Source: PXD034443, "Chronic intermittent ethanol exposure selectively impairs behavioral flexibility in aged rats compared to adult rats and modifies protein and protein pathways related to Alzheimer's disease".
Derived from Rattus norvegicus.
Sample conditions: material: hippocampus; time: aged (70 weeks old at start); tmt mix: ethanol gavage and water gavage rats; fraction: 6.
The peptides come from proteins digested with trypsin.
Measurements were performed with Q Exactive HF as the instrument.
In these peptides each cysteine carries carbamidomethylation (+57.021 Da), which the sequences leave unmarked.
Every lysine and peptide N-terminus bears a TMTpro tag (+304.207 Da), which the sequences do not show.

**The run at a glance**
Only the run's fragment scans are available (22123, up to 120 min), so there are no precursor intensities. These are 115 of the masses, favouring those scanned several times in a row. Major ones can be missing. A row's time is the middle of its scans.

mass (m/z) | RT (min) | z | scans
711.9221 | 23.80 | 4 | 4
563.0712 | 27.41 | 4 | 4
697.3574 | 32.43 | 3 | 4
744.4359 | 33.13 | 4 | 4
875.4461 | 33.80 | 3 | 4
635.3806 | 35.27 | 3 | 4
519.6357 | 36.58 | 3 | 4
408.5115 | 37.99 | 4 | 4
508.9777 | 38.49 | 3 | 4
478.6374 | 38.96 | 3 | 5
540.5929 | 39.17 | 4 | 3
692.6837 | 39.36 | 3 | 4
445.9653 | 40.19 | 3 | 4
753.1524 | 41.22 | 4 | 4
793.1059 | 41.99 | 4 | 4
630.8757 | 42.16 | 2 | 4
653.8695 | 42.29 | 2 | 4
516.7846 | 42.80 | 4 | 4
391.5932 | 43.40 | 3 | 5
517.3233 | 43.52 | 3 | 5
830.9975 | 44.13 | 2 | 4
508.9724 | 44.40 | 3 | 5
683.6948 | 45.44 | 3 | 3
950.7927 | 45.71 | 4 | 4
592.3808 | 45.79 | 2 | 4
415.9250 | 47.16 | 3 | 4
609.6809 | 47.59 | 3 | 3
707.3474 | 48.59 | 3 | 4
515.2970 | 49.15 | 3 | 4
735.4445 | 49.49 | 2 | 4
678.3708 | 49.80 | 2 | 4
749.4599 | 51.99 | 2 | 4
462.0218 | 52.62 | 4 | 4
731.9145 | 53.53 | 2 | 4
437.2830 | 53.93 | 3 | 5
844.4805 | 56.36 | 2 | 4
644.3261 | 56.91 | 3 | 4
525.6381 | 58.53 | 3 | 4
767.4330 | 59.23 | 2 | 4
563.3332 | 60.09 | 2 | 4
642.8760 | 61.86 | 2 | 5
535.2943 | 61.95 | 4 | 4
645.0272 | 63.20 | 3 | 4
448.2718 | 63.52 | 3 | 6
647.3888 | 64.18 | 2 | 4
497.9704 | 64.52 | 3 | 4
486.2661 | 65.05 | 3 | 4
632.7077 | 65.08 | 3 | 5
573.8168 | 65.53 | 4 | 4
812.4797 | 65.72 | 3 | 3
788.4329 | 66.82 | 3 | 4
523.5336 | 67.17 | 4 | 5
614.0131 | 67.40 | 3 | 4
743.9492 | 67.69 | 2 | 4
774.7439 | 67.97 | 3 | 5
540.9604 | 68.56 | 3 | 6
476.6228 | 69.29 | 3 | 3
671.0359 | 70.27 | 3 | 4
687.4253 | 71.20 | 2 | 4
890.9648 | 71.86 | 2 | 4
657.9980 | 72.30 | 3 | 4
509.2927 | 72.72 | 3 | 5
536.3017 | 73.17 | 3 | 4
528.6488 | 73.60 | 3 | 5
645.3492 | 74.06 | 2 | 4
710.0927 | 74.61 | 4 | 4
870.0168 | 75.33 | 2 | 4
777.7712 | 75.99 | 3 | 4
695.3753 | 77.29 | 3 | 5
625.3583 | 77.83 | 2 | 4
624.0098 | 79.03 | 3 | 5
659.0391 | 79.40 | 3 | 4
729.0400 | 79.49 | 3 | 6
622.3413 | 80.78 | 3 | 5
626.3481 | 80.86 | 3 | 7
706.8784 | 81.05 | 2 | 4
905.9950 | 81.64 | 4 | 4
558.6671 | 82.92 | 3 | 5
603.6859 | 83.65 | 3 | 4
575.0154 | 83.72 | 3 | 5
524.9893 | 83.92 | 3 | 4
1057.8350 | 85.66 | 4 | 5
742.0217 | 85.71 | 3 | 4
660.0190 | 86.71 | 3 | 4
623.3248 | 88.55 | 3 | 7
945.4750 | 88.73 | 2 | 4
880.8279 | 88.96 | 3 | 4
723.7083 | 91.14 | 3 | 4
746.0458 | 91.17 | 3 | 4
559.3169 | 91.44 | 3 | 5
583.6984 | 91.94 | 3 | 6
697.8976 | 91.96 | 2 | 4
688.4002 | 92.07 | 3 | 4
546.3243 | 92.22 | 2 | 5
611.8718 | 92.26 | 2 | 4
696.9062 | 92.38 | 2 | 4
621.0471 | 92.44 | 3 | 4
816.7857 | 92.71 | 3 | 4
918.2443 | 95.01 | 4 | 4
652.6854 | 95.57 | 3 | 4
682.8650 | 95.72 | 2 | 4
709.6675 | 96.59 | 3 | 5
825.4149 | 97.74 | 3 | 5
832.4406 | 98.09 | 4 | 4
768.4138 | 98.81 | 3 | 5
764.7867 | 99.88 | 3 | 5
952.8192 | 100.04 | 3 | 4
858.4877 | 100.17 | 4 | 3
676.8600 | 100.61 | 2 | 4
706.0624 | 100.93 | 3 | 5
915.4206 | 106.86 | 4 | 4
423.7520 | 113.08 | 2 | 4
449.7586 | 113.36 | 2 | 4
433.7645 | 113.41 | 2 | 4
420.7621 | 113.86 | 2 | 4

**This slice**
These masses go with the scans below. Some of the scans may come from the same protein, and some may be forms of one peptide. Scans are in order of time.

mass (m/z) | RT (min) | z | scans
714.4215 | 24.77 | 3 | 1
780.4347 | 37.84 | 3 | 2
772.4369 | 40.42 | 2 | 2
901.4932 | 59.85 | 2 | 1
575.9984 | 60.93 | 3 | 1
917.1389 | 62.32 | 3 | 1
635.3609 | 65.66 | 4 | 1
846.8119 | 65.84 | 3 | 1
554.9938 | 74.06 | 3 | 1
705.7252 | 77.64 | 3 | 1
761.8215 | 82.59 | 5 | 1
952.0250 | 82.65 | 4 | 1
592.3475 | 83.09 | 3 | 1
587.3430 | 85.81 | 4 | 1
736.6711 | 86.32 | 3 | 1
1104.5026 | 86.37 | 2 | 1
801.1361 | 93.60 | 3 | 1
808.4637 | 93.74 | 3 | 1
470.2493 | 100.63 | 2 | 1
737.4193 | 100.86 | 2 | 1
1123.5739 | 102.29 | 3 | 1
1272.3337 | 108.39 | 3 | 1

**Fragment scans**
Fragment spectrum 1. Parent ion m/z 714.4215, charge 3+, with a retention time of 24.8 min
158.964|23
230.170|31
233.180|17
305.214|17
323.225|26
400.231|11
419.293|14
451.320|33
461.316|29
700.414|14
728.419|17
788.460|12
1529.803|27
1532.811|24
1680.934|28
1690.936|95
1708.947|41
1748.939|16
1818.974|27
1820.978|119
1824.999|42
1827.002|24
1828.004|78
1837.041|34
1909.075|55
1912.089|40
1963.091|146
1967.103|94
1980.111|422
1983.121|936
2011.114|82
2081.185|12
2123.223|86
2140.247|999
Labelled peaks: 1690.936 b10+ | 451.320 y1+ | 461.316 b1+ | 1680.934 y10+ | 305.214 cleaved tag | 728.419 y8++ | 788.460 b9++
Match: RPQPSGSKEDK
P(correct): 0.90
From: Lon protease homolog, mitochondrial (Lonp1, Q924S5)

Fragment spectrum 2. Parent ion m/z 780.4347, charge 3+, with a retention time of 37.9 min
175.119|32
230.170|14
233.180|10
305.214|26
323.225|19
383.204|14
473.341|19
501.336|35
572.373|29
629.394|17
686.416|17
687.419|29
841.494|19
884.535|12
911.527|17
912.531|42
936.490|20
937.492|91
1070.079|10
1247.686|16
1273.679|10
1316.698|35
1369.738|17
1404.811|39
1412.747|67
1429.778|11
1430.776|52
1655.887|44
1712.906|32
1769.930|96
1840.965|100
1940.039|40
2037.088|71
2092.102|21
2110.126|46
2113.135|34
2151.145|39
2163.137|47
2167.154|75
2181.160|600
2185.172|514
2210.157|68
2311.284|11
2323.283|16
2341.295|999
Labelled peaks: -
Match: unidentified

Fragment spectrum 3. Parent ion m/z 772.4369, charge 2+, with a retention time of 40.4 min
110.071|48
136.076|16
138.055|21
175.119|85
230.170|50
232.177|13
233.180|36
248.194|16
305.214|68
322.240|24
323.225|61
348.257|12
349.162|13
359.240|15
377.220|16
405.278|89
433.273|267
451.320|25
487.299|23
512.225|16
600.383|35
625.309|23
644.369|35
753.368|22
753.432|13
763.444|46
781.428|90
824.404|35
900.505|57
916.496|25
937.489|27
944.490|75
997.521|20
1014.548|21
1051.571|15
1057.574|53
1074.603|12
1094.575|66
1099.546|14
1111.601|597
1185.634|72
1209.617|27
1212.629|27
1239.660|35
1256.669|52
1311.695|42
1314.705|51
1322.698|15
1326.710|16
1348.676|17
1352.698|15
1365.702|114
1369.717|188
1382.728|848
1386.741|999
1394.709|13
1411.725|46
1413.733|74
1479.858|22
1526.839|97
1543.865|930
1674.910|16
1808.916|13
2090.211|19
Labelled peaks: 1543.865 parent+ | 1111.601 y9+ | 433.273 b1+ | 781.428 b4+ | 405.278 a1+ | 175.119 y1+ | 944.490 b5+ | 1185.634 b7+ | 305.214 cleaved tag | 1094.575 y9-NH3+ | 900.505 y7+ | 1057.574 b6+ | 1256.669 b8+ | 110.071 imm H | 763.444 y6+ | 600.383 y5+ | 644.369 b3+ | 916.496 a5+ | 487.299 y4+ | 625.309 int. PNHYL | 753.368 int. PNHYLQ | 1014.548 y8+ | 997.521 y8-NH3+ | 512.225 int. PNHY | 136.076 imm Y | 359.240 y3+ | 349.162 int. PNH | 753.432 a4+
Match: QPNHYLQALR
P(correct): 0.99
From: Copine-6 (Cpne6, A6KH05)

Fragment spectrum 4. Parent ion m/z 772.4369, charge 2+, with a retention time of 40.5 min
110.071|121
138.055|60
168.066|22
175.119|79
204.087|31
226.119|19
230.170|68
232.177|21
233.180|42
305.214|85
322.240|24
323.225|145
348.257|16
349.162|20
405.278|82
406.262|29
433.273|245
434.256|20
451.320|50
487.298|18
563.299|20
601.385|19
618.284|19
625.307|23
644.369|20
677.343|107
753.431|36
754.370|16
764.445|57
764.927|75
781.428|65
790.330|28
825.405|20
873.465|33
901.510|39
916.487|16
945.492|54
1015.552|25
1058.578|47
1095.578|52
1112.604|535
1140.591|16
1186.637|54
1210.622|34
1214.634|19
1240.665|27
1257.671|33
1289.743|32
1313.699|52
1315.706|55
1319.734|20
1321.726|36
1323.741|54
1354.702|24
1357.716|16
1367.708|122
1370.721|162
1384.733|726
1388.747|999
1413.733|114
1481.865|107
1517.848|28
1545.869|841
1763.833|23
Same precursor as scan 3 and at about the same time. Shared peaks include scan 3's b1+, b3+, b4+, y1+ and y4+.
Labelled peaks: 433.273 b1+ | 110.071 imm H | 305.214 cleaved tag | 405.278 a1+ | 175.119 y1+ | 781.428 b4+ | 753.431 a4+ | 644.369 b3+ | 487.298 y4+
Match: QPNHYLQALR
P(correct): 0.90
From: Copine-6 (Cpne6, A6KH05)

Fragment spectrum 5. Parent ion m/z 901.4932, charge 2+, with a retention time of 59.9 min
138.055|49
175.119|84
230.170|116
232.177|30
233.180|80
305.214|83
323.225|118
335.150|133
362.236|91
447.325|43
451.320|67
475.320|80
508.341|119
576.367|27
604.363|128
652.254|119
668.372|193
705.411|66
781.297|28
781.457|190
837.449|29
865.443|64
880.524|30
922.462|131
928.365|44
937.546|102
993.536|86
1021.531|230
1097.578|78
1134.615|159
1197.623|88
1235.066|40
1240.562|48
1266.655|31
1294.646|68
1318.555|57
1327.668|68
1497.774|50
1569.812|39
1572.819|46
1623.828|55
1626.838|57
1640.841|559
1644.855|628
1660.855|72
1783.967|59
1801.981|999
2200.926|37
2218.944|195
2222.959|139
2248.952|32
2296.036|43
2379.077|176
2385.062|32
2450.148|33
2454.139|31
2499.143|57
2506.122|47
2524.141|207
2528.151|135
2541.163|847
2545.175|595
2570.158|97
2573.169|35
Labelled peaks: 1801.981 parent+ | 1021.531 b7+ | 668.372 y3+ | 781.457 y4+ | 1134.615 b8+ | 922.462 b6+ | 604.363 b3+ | 508.341 y2+ | 937.546 y6+ | 362.236 b1+ | 993.536 a7+ | 305.214 cleaved tag | 475.320 b2+ | 1097.578 y7+ | 1294.646 b9+ | 1327.668 y9+ | 451.320 y1+ | 705.411 b4+ | 865.443 b5+ | 447.325 a2+ | 1266.655 a9+ | 880.524 y5+ | 837.449 a5+ | 576.367 a3+
Match: GIETCGVLCGK
P(correct): 0.99
From: STAM-binding protein (Stambp, Q8R424)

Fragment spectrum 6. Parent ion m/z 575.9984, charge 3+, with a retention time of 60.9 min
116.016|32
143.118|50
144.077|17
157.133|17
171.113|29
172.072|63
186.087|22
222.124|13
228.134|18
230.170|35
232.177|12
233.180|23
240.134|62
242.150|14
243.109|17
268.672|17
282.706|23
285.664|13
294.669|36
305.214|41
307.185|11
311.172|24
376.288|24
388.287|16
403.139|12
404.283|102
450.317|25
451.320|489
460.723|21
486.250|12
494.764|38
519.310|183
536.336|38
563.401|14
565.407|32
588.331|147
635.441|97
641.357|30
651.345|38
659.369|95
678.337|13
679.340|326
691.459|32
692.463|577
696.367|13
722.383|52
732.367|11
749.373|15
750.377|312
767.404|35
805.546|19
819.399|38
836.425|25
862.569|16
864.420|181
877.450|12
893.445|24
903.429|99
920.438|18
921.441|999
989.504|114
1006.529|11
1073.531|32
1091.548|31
Labelled peaks: 921.441 b6+ | 692.463 y4+ | 451.320 y1+ | 679.340 b3+ | 750.377 b4+ | 519.310 b2+ | 864.420 b5+ | 404.283 b1+ | 903.429 b6-H2O+ | 635.441 y3+ | 172.072 int. NG | 722.383 a4+ | 143.118 int. GI-CO | 305.214 cleaved tag | 651.345 a3+ | 1073.531 b8-H2O+ | 1091.548 b8+ | 171.113 int. GI | 836.425 a5+ | 893.445 a6+ | 376.288 a1+ | 282.706 y2++ | 186.087 int. AN | 805.546 y5+ | 228.134 int. GIG | 243.109 int. ANG | 144.077 int. NG-CO | 862.569 y6+ | 242.150 int. IGA | 403.139 int. CANG | 732.367 b4-H2O+
Match: VDCANGIGALK
P(correct): 0.99
From: Phosphoacetylglucosamine mutase (Pgm3, A0A9K3Y705)

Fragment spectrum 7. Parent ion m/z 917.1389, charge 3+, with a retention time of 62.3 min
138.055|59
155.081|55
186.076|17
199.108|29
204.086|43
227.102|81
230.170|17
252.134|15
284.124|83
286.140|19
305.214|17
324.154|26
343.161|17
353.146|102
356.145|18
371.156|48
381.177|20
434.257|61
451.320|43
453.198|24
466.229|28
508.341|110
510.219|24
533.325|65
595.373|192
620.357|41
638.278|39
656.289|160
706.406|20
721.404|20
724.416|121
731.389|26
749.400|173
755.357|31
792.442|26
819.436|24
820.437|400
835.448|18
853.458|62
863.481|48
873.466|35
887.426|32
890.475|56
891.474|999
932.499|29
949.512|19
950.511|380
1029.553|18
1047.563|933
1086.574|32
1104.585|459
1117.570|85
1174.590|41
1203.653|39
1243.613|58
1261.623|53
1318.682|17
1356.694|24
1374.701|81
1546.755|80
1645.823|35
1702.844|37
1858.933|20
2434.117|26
Labelled peaks: 891.474 b6+ | 1047.563 y7+ | 1104.585 y8+ | 820.437 b5+ | 950.511 y6+ | 595.373 y3+ | 749.400 b4+ | 724.416 y4+ | 508.341 y2+ | 1117.570 b8+ | 284.124 int. PEG | 227.102 int. PE | 1374.701 b11+ | 1546.755 b13+ | 533.325 b2+ | 853.458 y5+ | 434.257 b1+ | 1243.613 b10-H2O+ | 155.081 int. GP | 1261.623 b10+ | 863.481 a6+ | 371.156 int. PEGS | 451.320 y1+ | 620.357 b3+ | 1174.590 b9+ | 1203.653 y9+ | 1702.844 b15+ | 1645.823 b14+ | 873.466 b6-H2O+ | 1086.574 y8-H2O+ | 199.108 int. PE-CO | 932.499 y6-H2O+ | 324.154 int. PPE | 731.389 b4-H2O+ | 792.442 a5+ | 453.198 int. PPEE | 1356.694 b11-H2O+ | 1858.933 y16+ | 381.177 int. GPPE | 721.404 a4+ | 706.406 y4-H2O+ | 286.140 int. LGD | 356.145 int. PEE | 835.448 y5-H2O+ | 1029.553 y7-H2O+ | 305.214 cleaved tag | 1318.682 y10+ | 252.134 int. GPP
Match: EVSEAAPEGSLGDVGPPEESGK
P(correct): 0.99
From: G1 to S phase transition 2 (Gspt2, A0A096MJE3)

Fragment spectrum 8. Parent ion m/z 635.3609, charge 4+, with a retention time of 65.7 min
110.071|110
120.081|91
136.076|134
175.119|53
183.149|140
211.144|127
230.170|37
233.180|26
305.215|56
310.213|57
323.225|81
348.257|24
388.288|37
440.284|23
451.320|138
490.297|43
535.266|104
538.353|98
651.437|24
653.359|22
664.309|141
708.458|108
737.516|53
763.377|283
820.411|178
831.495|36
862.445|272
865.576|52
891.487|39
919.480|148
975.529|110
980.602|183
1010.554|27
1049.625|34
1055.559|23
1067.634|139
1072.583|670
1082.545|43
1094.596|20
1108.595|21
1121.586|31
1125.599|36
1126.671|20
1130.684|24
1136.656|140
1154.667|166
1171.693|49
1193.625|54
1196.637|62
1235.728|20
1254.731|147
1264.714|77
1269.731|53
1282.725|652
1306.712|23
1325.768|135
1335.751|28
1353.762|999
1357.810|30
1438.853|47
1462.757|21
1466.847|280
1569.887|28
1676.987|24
Labelled peaks: 1353.762 b7+ | 1072.583 y9+ | 1282.725 b6+ | 763.377 y6+ | 1466.847 b8+ | 862.445 y7+ | 980.602 b3+ | 1154.667 b5+ | 1254.731 a6+ | 664.309 y5+ | 1136.656 b5-H2O+ | 183.149 int. IP-CO | 1067.634 b4+ | 1325.768 a7+ | 211.144 int. IP | 975.529 y8+ | 535.266 y4+ | 1264.714 b6-H2O+ | 310.213 int. PLV | 305.215 cleaved tag | 737.516 b1+ | 175.119 y1+ | 865.576 b2+ | 1438.853 a8+ | 1049.625 b4-H2O+ | 1335.751 b7-H2O+ | 1676.987 b10+ | 1055.559 y9-NH3+ | 1126.671 a5+
Match: KQDSSQAIPLVVESCIR
P(correct): 0.99
From: SLIT-ROBO Rho GTPase-activating protein 2 (Srgap2, D4A208)

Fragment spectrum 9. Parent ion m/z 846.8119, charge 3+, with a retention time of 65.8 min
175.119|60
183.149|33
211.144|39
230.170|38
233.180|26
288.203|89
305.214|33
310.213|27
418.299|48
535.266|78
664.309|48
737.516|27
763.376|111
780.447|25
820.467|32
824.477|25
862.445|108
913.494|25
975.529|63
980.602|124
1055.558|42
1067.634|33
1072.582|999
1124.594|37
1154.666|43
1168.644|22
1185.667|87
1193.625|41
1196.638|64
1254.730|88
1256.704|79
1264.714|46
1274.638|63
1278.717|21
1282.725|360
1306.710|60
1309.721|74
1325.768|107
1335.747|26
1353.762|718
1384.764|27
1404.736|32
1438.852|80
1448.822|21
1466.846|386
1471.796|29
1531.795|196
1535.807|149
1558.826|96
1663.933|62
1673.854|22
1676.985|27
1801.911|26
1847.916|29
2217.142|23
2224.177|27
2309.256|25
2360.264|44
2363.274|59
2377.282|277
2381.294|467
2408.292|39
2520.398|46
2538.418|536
The same neutral mass as scan 8, in a different charge state and at about the same time. Shared peaks include that scan's b10+, y1+, y4+, y5+, y6+, y7+, y8+ and y9+.
Labelled peaks: 1072.582 y9+ | 1353.762 b7+ | 2538.418 parent+ | 1466.846 b8+ | 1282.725 b6+ | 980.602 b3+ | 763.376 y6+ | 862.445 y7+ | 1325.768 a7+ | 1558.826 y14+ | 288.203 y2+ | 1254.730 a6+ | 1185.667 y10+ | 1438.852 a8+ | 1256.704 y11+ | 535.266 y4+ | 975.529 y8+ | 175.119 y1+ | 664.309 y5+ | 1264.714 b6-H2O+ | 1154.666 b5+ | 1055.558 y9-NH3+ | 211.144 int. IP | 1067.634 b4+ | 183.149 int. IP-CO | 305.214 cleaved tag | 1471.796 y13+ | 1384.764 y12+ | 310.213 int. PLV | 1676.985 b10+ | 737.516 b1+ | 1801.911 y16+ | 1335.747 b7-H2O+ | 1673.854 y15+ | 1168.644 y10-NH3+
Match: KQDSSQAIPLVVESCIR
P(correct): 0.99
From: SLIT-ROBO Rho GTPase-activating protein 2 (Srgap2, D4A208)

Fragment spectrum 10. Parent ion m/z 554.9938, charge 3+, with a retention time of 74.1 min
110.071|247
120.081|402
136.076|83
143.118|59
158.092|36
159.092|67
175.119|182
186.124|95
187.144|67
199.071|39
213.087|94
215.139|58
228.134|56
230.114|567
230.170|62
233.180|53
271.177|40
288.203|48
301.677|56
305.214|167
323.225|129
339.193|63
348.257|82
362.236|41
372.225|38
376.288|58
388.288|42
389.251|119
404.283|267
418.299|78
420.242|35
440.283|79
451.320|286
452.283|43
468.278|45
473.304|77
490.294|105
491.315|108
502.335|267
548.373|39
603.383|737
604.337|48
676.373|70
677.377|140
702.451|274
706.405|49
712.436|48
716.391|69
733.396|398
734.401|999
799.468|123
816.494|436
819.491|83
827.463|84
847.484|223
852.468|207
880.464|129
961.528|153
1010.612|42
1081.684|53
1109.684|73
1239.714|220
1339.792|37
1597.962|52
Labelled peaks: 734.401 b5+ | 603.383 y5+ | 816.494 y7+ | 702.451 y6+ | 404.283 b1+ | 502.335 y4+ | 847.484 b6+ | 175.119 y1+ | 305.214 cleaved tag | 961.528 b7+ | 677.377 b4+ | 799.468 y7-NH3+ | 389.251 y3+ | 491.315 b2+ | 186.124 y3-H2O++ | 819.491 a6+ | 473.304 b2-H2O+ | 716.391 b5-H2O+ | 187.144 int. TL-CO | 376.288 a1+ | 215.139 int. TL | 228.134 int. LN | 706.405 a5+ | 288.203 y2+ | 271.177 y2-NH3+ | 372.225 y3-NH3+ | 158.092 y1-NH3+
Match: VSEGGLNVTLTIR
P(correct): 0.99
From: Poly(rC) binding protein 3 (Pcbp3, A0ABK0LBV7)

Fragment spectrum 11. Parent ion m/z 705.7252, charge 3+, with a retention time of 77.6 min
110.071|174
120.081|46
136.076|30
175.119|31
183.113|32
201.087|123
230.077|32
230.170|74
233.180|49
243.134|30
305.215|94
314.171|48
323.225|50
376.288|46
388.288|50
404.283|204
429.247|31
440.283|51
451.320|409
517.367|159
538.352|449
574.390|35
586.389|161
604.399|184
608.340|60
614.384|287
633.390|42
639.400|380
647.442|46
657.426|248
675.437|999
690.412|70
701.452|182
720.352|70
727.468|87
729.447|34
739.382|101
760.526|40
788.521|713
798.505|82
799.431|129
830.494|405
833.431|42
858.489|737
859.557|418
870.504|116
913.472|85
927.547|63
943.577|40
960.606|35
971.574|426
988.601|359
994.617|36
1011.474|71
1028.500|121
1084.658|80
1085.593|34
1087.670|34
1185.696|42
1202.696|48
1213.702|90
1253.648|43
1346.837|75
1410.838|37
Labelled peaks: 675.437 b4+ | 788.521 b5+ | 538.352 y2+ | 859.557 b6+ | 451.320 y1+ | 639.400 y3+ | 988.601 b7+ | 657.426 b4-H2O+ | 404.283 b1+ | 604.399 b3+ | 586.389 b3-H2O+ | 517.367 b2+ | 799.431 y4+ | 201.087 int. AE | 1028.500 y6+ | 305.215 cleaved tag | 913.472 y5+ | 1011.474 y6-NH3+ | 1202.696 b9+ | 314.171 int. LAE | 647.442 a4+ | 376.288 a1+ | 760.526 a5+ | 960.606 a7+ | 1087.670 b8+ | 230.077 int. DN
Match: VISALAEVDNCTSK
P(correct): 0.99
From: Kinesin-like protein KIF1B (Kif1b, O88658)

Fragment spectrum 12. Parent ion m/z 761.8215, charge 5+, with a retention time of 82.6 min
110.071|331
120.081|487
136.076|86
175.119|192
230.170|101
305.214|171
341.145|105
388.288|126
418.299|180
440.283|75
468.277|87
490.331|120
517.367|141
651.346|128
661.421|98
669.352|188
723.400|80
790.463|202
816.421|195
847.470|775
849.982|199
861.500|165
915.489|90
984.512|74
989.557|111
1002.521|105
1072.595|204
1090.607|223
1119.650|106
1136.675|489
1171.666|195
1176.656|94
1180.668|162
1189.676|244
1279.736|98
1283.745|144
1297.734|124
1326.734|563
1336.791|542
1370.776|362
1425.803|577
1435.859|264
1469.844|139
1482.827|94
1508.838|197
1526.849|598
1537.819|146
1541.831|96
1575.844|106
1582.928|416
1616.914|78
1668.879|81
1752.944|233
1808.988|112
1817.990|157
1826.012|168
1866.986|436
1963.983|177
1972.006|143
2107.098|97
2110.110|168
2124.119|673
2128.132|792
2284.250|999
Labelled peaks: 847.470 y7+ | 1526.849 b12+ | 1425.803 b11+ | 1326.734 b10+ | 1336.791 y9+ | 120.081 imm F | 1866.986 b15+ | 1582.928 y11+ | 110.071 imm H | 1435.859 y10+ | 1189.676 b9+ | 1752.944 b14+ | 1090.607 b8+ | 1072.595 b8-H2O+ | 790.463 b5+ | 1508.838 b12-H2O+ | 1171.666 b9-H2O+ | 175.119 y1+ | 418.299 b1+ | 305.214 cleaved tag | 1826.012 y13+ | 861.500 b6+ | 517.367 b2+ | 651.346 y5+ | 490.331 int. GK | 1808.988 y13-NH3+ | 989.557 b7+ | 341.145 int. PEN | 661.421 b4+
Match: IVSGEAQTVHVTPENLQDFVGKPVFTVER
P(correct): 0.99
From: Lon protease homolog, mitochondrial (Lonp1, Q924S5)

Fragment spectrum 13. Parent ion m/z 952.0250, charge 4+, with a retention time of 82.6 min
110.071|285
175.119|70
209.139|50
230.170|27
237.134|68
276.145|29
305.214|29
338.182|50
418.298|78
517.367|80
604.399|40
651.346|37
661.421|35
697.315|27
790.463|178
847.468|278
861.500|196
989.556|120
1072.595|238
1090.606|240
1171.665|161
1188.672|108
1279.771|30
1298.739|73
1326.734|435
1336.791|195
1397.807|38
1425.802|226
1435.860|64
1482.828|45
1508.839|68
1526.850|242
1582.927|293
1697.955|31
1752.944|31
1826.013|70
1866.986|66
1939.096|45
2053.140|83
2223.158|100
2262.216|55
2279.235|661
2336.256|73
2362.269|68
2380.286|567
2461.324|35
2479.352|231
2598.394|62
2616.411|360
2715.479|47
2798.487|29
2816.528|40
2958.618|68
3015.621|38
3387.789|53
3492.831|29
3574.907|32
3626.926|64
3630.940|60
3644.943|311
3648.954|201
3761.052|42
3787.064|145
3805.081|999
Same neutral mass as scan 12, in a different charge state and at about the same time. Recurring here: scan 12's b15+, y1+, y5+, y7+, y9+, y10+, y11+ and y13+.
Labelled peaks: 3805.081 parent+ | 2279.235 y17+ | 2380.286 y18+ | 1326.734 b10+ | 2616.411 y20+ | 1582.927 y11+ | 110.071 imm H | 847.468 y7+ | 1526.850 b12+ | 1090.606 b8+ | 1072.595 b8-H2O+ | 2479.352 y19+ | 1425.802 b11+ | 861.500 b6+ | 1336.791 y9+ | 790.463 b5+ | 1171.665 b9-H2O+ | 989.556 b7+ | 2223.158 b18+ | 2053.140 y15+ | 517.367 b2+ | 418.298 b1+ | 1298.739 a10+ | 175.119 y1+ | 1826.013 y13+ | 2362.269 y18-H2O+ | 2958.618 b22+ | 237.134 int. VH | 1508.839 b12-H2O+ | 1866.986 b15+ | 1435.860 y10+ | 2598.394 y20-H2O+ | 3630.940 b28+ | 2262.216 y17-NH3+ | 3387.789 y28+ | 209.139 int. VH-CO | 338.182 int. TVH | 2715.479 y21+ | 1939.096 y14+ | 604.399 b3+ | 2816.528 y22+ | 3015.621 y24+ | 1397.807 a11+ | 651.346 y5+ | 661.421 b4+ | 2461.324 y19-H2O+ | 1752.944 b14+ | 1697.955 y12+ | 1279.771 y8+ | 305.214 cleaved tag | 697.315 int. PENLQD
Match: IVSGEAQTVHVTPENLQDFVGKPVFTVER
P(correct): 0.99
From: Lon protease homolog, mitochondrial (Lonp1, Q924S5)

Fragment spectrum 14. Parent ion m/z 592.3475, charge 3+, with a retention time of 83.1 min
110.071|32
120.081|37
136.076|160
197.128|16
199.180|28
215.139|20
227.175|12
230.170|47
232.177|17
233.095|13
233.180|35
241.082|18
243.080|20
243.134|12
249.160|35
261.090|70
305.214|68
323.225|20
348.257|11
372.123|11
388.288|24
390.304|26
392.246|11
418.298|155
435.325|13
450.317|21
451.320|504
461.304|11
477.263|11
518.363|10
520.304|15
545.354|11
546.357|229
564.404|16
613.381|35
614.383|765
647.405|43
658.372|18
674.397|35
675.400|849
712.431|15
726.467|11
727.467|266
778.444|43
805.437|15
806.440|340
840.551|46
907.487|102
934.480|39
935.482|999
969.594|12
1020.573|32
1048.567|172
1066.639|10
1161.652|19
Labelled peaks: 935.482 b5+ | 675.400 b3+ | 614.383 y2+ | 451.320 y1+ | 806.440 b4+ | 727.467 y3+ | 546.357 b2+ | 1048.567 b6+ | 136.076 imm Y | 418.298 b1+ | 907.487 a5+ | 261.090 int. EM | 305.214 cleaved tag | 840.551 y4+ | 647.405 a3+ | 778.444 a4+ | 1020.573 a6+ | 199.180 int. IL-CO | 390.304 a1+ | 215.139 int. EI-CO | 243.080 int. EM-H2O | 1161.652 b7+ | 658.372 b3-NH3+ | 233.095 int. EM-CO | 227.175 int. IL | 969.594 y5+ | 243.134 int. EI | 518.363 a2+
Match: LQEMEILYK
P(correct): 0.99
From: Kinesin-like protein KIF1B (Kif1b, O88658)

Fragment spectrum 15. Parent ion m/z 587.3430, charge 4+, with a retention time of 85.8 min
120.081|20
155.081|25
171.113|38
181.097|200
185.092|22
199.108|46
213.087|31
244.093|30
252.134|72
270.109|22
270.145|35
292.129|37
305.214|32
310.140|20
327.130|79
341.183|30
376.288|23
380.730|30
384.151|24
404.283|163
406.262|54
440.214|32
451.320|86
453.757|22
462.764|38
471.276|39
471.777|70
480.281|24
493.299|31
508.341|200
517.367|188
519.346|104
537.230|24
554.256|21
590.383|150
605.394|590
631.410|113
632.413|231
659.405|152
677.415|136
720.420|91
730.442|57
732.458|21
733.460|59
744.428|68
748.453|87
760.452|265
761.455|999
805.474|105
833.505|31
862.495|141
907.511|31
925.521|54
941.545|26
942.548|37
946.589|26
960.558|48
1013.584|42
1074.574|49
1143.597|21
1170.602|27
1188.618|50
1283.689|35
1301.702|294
Labelled peaks: 605.394 y3+ | 1301.702 b11+ | 508.341 y2+ | 659.405 b4-H2O+ | 590.383 b3+ | 862.495 b7+ | 677.415 b4+ | 805.474 b6+ | 519.346 b2+ | 720.420 y4+ | 748.453 b5+ | 451.320 y1+ | 327.130 int. PDN | 730.442 b5-H2O+ | 406.262 b1+ | 1188.618 b10+ | 1074.574 b9+ | 1283.689 b11-H2O+ | 305.214 cleaved tag | 440.214 int. PDNL | 213.087 int. PD | 833.505 y5+ | 1170.602 b10-H2O+ | 941.545 b8-H2O+ | 946.589 y6+ | 155.081 int. GP | 384.151 int. GPDN | 185.092 int. PD-CO | 270.109 int. GPD
Match: TLASAGGPDNLVLLDPGK
P(correct): 0.99
From: Alpha-adducin (Add1, Q63028)

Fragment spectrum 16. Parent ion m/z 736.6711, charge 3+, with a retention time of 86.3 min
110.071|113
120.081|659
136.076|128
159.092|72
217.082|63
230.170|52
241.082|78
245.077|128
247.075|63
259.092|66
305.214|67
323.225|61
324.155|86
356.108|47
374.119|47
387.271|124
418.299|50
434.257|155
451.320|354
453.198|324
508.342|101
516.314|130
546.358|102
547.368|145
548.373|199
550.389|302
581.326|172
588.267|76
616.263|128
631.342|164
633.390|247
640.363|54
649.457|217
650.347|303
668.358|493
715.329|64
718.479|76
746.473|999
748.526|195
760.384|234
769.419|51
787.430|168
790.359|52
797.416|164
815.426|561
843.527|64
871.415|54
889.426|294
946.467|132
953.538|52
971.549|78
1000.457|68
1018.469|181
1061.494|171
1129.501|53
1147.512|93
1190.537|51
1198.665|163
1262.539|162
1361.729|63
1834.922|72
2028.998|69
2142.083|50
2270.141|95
Labelled peaks: 120.081 imm F | 815.426 b4+ | 668.358 b3+ | 650.347 b3-H2O+ | 889.426 y7+ | 760.384 y6+ | 1018.469 y8+ | 581.326 b2+ | 1061.494 b6+ | 787.430 a4+ | 797.416 b4-H2O+ | 631.342 y5+ | 1262.539 y10+ | 434.257 b1+ | 946.467 b5+ | 516.314 y4+ | 245.077 int. DE | 387.271 y3+ | 1147.512 y9+ | 241.082 int. EE-H2O | 1000.457 y8-H2O+ | 305.214 cleaved tag | 259.092 int. EE | 247.075 int. MD | 217.082 int. DE-CO | 871.415 y7-H2O+ | 640.363 a3+ | 1129.501 y9-H2O+ | 1190.537 b7+ | 356.108 int. DEE-H2O | 374.119 int. DEE
Match: EFSFMDEEEEDEIRV
P(correct): 0.99
From: CDC42 effector protein (Rho GTPase binding) 4 (Predicted), isoform CRA_a (Cdc42ep4, A0A8I5Y758)
Probably mixed in: LSQLPPEEYVVVVK, 3+, precursor 736.78. Ions: 451.320 y1+ | 550.389 y2+ | 633.390 b3+ | 649.457 y3+ | 746.473 b4+ | 748.526 y4+ | 843.527 b5+ | 1198.665 b8+ | 1361.729 b9+

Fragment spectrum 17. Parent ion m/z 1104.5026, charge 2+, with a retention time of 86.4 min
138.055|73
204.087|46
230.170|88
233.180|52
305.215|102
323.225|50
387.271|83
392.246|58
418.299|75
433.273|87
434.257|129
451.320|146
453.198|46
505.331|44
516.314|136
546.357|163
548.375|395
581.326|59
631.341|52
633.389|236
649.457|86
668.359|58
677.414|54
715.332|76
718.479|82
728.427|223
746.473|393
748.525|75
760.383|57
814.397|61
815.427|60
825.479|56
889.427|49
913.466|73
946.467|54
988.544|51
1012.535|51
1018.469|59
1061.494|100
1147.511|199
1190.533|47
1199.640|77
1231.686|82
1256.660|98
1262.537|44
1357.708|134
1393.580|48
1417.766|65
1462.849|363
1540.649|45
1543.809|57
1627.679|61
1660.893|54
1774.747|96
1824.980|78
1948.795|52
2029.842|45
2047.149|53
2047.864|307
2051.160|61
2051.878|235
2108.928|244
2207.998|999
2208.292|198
The same neutral mass as scan 16, in a different charge state and at about the same time. The peaks in common include that scan's y3+, y4+, y5+, y6+, y7+, y8+, y9+ and y10+.
Labelled peaks: 2207.998 parent+ | 1147.511 y9+ | 516.314 y4+ | 434.257 b1+ | 305.215 cleaved tag | 1061.494 b6+ | 1774.747 y14+ | 387.271 y3+ | 1627.679 y13+ | 815.427 b4+ | 1018.469 y8+ | 581.326 b2+ | 668.359 b3+ | 760.383 y6+ | 946.467 b5+ | 631.341 y5+ | 889.427 y7+ | 1393.580 y11+ | 1190.533 b7+ | 1540.649 y12+ | 1262.537 y10+
Match: EFSFMDEEEEDEIRV
P(correct): 0.99
From: CDC42 effector protein (Rho GTPase binding) 4 (Predicted), isoform CRA_a (Cdc42ep4, A0A8I5Y758)

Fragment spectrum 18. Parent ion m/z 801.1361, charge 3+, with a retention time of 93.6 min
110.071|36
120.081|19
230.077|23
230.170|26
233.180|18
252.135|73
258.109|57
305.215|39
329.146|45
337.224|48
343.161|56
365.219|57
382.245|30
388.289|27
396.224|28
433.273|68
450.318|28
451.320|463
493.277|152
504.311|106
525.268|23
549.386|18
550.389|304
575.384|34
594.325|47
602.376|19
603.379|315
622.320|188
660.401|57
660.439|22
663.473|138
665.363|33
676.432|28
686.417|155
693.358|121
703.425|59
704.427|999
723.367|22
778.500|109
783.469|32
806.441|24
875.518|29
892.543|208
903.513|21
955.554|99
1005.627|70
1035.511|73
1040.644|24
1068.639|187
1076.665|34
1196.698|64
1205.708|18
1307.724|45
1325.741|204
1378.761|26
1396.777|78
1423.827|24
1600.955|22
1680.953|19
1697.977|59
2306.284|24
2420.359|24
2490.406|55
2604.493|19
Labelled peaks: 704.427 b4+ | 451.320 y1+ | 603.379 b3+ | 550.389 y2+ | 892.543 y5+ | 1325.741 b10+ | 622.320 int. PPGLQE | 1068.639 b8+ | 686.417 b4-H2O+ | 493.277 int. PPGLQ | 663.473 y3+ | 778.500 y4+ | 504.311 b2+ | 955.554 b7+ | 1396.777 b11+ | 252.135 int. PPG | 1005.627 y6+ | 433.273 b1+ | 1196.698 b9+ | 1697.977 y13+ | 365.219 int. PPGL | 258.109 int. QE | 343.161 int. IND | 329.146 int. QEA | 1307.724 b10-H2O+ | 305.215 cleaved tag | 575.384 a3+ | 1076.665 y7+ | 783.469 b5-H2O+ | 875.518 y5-NH3+ | 676.432 a4+ | 396.224 int. PGLQ | 1378.761 b11-H2O+ | 1040.644 a8+ | 525.268 int. PGLQE | 230.077 int. ND | 1680.953 y13-NH3+ | 1205.708 y8+
Match: QAVTPPGLQEAINDLVK
P(correct): 0.99
From: Phosphoacetylglucosamine mutase (Pgm3, A0A9K3Y705)

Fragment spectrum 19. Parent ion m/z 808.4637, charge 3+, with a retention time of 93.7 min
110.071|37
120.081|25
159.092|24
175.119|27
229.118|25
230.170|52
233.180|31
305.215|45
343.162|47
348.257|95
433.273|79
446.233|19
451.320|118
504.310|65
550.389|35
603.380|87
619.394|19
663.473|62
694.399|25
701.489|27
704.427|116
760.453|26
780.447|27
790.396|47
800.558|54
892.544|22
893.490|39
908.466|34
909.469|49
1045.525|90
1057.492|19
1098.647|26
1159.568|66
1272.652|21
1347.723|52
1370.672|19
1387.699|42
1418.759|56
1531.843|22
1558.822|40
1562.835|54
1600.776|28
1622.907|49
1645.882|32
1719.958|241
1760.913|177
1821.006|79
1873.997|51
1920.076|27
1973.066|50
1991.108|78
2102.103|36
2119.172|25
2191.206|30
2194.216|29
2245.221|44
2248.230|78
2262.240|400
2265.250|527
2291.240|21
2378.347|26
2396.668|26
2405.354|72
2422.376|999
Against scan 18, this peptide measures about 21.98 Da heavier. Recurring here: scan 18's b1+, b2+, b3+, b4+, y1+, y2+, y3+ and y5+. Moved by the same mass: scan 18's b10+ to 1347.723, b11+ to 1418.759, y13+ to 1719.958.
Labelled peaks: 1719.958 y13+ | 1760.913 b14+ | 451.320 y1+ | 704.427 b4+ | 603.380 b3+ | 433.273 b1+ | 1821.006 y14+ | 1991.108 y16+ | 504.310 b2+ | 663.473 y3+ | 1418.759 b11+ | 1347.723 b10+ | 1873.997 b15+ | 1973.066 b16+ | 1622.907 y12+ | 343.162 int. IND | 305.215 cleaved tag | 550.389 y2+ | 1645.882 b13+ | 1920.076 y15+ | 892.544 y5+ | 1531.843 b12+
Match: QAVTPPGLQEAINDLVK, carrying a sodium ion in place of a proton (+21.982 Da) at an undetermined site
P(correct): 0.90
From: Phosphoacetylglucosamine mutase (Pgm3, A0A9K3Y705)

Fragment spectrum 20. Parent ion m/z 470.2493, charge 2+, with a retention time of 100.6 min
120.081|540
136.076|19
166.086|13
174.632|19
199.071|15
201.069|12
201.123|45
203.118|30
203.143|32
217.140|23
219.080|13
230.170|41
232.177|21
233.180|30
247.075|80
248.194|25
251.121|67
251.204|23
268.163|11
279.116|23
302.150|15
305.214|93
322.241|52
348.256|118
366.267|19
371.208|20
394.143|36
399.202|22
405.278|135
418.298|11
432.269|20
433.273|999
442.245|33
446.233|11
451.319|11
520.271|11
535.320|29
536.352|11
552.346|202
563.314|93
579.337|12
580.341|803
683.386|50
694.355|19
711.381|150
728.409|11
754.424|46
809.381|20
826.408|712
Labelled peaks: -
Match: unassigned

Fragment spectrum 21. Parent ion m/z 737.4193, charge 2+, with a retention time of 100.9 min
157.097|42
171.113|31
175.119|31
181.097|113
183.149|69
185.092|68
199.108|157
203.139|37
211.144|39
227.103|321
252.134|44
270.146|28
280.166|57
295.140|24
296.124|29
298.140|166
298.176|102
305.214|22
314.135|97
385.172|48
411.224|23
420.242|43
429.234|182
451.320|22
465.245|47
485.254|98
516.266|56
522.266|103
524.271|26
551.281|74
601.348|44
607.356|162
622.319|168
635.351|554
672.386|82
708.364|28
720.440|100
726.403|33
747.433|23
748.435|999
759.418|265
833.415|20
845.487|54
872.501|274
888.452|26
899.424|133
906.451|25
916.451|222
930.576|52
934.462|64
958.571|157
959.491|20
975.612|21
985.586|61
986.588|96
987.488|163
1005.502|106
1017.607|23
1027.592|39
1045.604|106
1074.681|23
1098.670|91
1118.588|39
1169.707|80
Labelled peaks: 748.435 b4+ | 635.351 b3+ | 429.234 y4+ | 298.140 int. PEA | 607.356 a3+ | 958.571 b6+ | 1045.604 b7+ | 522.266 b2+ | 298.176 int. PIS | 720.440 a4+ | 314.135 int. SPE | 280.166 int. PIS-H2O | 516.266 y5+ | 845.487 b5+ | 930.576 a6+ | 385.172 int. SPEA | 465.245 b1+ | 1027.592 b7-H2O+ | 203.139 y2+ | 726.403 y7+ | 296.124 int. SPE-H2O | 524.271 int. PISPE | 1017.607 a7+ | 411.224 y4-H2O+ | 305.214 cleaved tag
Match: CGLLPISPEAL
P(correct): 0.99
From: Alpha-adducin (Add1, Q63028)

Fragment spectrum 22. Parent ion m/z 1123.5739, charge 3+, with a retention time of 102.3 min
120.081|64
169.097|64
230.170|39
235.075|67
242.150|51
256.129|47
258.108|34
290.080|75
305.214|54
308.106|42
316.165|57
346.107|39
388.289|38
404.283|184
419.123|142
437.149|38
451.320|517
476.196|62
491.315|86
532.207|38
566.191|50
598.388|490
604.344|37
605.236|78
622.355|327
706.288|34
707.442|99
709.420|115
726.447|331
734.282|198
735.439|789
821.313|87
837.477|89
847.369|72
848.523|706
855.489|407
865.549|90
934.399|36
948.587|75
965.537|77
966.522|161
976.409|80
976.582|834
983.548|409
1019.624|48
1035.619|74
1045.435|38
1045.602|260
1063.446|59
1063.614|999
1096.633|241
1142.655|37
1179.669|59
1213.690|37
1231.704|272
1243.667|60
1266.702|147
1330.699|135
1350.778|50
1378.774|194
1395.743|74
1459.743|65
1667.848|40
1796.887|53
Labelled peaks: 1063.614 b7+ | 976.582 b6+ | 735.439 b4+ | 848.523 b5+ | 451.320 y1+ | 598.388 y2+ | 983.548 y5+ | 855.489 y4+ | 726.447 y3+ | 622.355 b3+ | 1231.704 b9+ | 1045.602 b7-H2O+ | 1096.633 y6+ | 734.282 int. PAFCEE | 1378.774 b10+ | 404.283 b1+ | 966.522 y5-NH3+ | 1266.702 y8-CH4SO+ | 419.123 int. CEE | 1330.699 y8+ | 709.420 y3-NH3+ | 707.442 a4+ | 837.477 y4-H2O+ | 491.315 b2+ | 605.236 int. PAFCE | 965.537 y5-H2O+ | 290.080 int. CE | 948.587 a6+ | 1035.619 a7+ | 1395.743 y9-CH4SO+ | 235.075 int. SM(ox) | 1459.743 y9+ | 169.097 int. PA | 120.081 imm F | 476.196 int. PAFC | 1243.667 y7+ | 1179.669 y7-CH4SO+ | 316.165 int. PAF | 305.214 cleaved tag | 1796.887 b13+ | 242.150 int. LQ | 1350.778 a10+ | 566.191 int. FCEE | 256.129 int. SPA | 308.106 int. FC | 1667.848 b12+ | 437.149 int. FCE | 532.207 int. CEEL | 1213.690 b9-H2O+ | 1142.655 b8-H2O+ | 604.344 b3-H2O+ | 258.108 int. QE
Match: VSMILQSPAFCEELESM(ox)IQEQFK
P(correct): 0.99
From: Alpha-adducin (Add1, Q63028)

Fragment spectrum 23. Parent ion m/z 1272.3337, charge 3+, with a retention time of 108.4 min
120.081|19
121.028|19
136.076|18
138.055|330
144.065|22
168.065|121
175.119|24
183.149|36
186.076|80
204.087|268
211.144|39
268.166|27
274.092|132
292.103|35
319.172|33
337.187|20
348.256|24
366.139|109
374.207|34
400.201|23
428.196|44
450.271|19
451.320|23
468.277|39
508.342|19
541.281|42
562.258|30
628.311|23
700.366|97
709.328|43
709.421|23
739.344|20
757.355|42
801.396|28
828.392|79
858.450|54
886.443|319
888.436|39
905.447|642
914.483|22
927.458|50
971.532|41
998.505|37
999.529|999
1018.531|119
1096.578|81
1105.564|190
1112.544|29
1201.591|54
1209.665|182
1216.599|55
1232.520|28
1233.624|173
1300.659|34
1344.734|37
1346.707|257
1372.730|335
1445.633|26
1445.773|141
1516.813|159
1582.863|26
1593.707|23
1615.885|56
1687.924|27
Labelled peaks: 999.529 b5+ | 905.447 y8+ | 1372.730 b8+ | 886.443 b4+ | 1346.707 y12+ | 1105.564 y10+ | 1209.665 b7+ | 1233.624 y11+ | 1516.813 y14+ | 1445.773 y13+ | 1018.531 y9+ | 700.366 b3+ | 1096.578 b6+ | 1615.885 y15+ | 1216.599 y11-NH3+ | 858.450 a4+ | 428.196 int. PLGC | 709.328 y6+ | 541.281 int. PLGCL | 971.532 a5+ | 468.277 b1+ | 211.144 int. IP | 1344.734 a8+ | 183.149 int. IP-CO | 374.207 int. PLY | 319.172 y3+ | 562.258 y5+ | 268.166 int. PLG | 1582.863 b10+ | 175.119 y1+ | 628.311 int. PLGCLS | 120.081 imm F | 136.076 imm Y
Match: YTMWIPLYPLGCLSEAVAVIQSIPVFNESGR
P(correct): 0.99
From: Very-long-chain (3R)-3-hydroxyacyl-CoA dehydratase (Hacd3, A6J5D7)

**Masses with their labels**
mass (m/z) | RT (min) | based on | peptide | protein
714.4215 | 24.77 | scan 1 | RPQPSGSKEDK | Lonp1
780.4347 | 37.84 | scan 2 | unknown | -
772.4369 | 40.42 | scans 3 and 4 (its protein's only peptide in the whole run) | QPNHYLQALR | Cpne6 (rests on one peptide)
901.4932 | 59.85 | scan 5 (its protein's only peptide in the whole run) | GIETCGVLCGK | Stambp (rests on one peptide)
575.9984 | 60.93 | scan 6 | VDCANGIGALK | Pgm3
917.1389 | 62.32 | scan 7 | EVSEAAPEGSLGDVGPPEESGK | Gspt2
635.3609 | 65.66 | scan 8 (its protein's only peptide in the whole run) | KQDSSQAIPLVVESCIR | Srgap2 (rests on one peptide)
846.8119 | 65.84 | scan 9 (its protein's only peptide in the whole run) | KQDSSQAIPLVVESCIR | Srgap2 (rests on one peptide)
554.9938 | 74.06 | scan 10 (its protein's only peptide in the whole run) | VSEGGLNVTLTIR | Pcbp3 (rests on one peptide)
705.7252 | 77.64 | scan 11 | VISALAEVDNCTSK | Kif1b
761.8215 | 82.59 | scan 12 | IVSGEAQTVHVTPENLQDFVGKPVFTVER | Lonp1
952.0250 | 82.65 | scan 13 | IVSGEAQTVHVTPENLQDFVGKPVFTVER | Lonp1
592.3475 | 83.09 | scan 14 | LQEMEILYK | Kif1b
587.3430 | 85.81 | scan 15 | TLASAGGPDNLVLLDPGK | Add1
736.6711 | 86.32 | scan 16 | EFSFMDEEEEDEIRV | Cdc42ep4
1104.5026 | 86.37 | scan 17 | EFSFMDEEEEDEIRV | Cdc42ep4
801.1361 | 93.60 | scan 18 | QAVTPPGLQEAINDLVK | Pgm3
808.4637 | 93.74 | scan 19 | QAVTPPGLQEAINDLVK with a sodium ion in place of a proton (+21.982 Da); the site is not settled | Pgm3
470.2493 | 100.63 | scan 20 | unknown | -
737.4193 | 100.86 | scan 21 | CGLLPISPEAL | Add1
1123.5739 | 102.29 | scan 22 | VSMILQSPAFCEELESM(ox)IQEQFK | Add1
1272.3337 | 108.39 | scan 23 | YTMWIPLYPLGCLSEAVAVIQSIPVFNESGR | Hacd3

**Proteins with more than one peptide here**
- Scans 1, 12 and 13: 2 peptides of Lon protease homolog, mitochondrial (Lonp1, Q924S5). These scans cover residues 717-745 and 776-786 of its 950 residues.
- Scans 6, 18 and 19: 2 peptides of Phosphoacetylglucosamine mutase (Pgm3, A0A9K3Y705). These scans cover residues 210-220 and 470-486 of its 542 residues.
- Scans 11 and 14: 2 peptides of Kinesin-like protein KIF1B (Kif1b, O88658). These scans cover residues 281-294 and 682-690 of its 1816 residues.
- Scans 15, 21 and 22: 3 peptides of Alpha-adducin (Add1, Q63028). These scans cover residues 58-80, 253-263 and 331-348 of its 735 residues.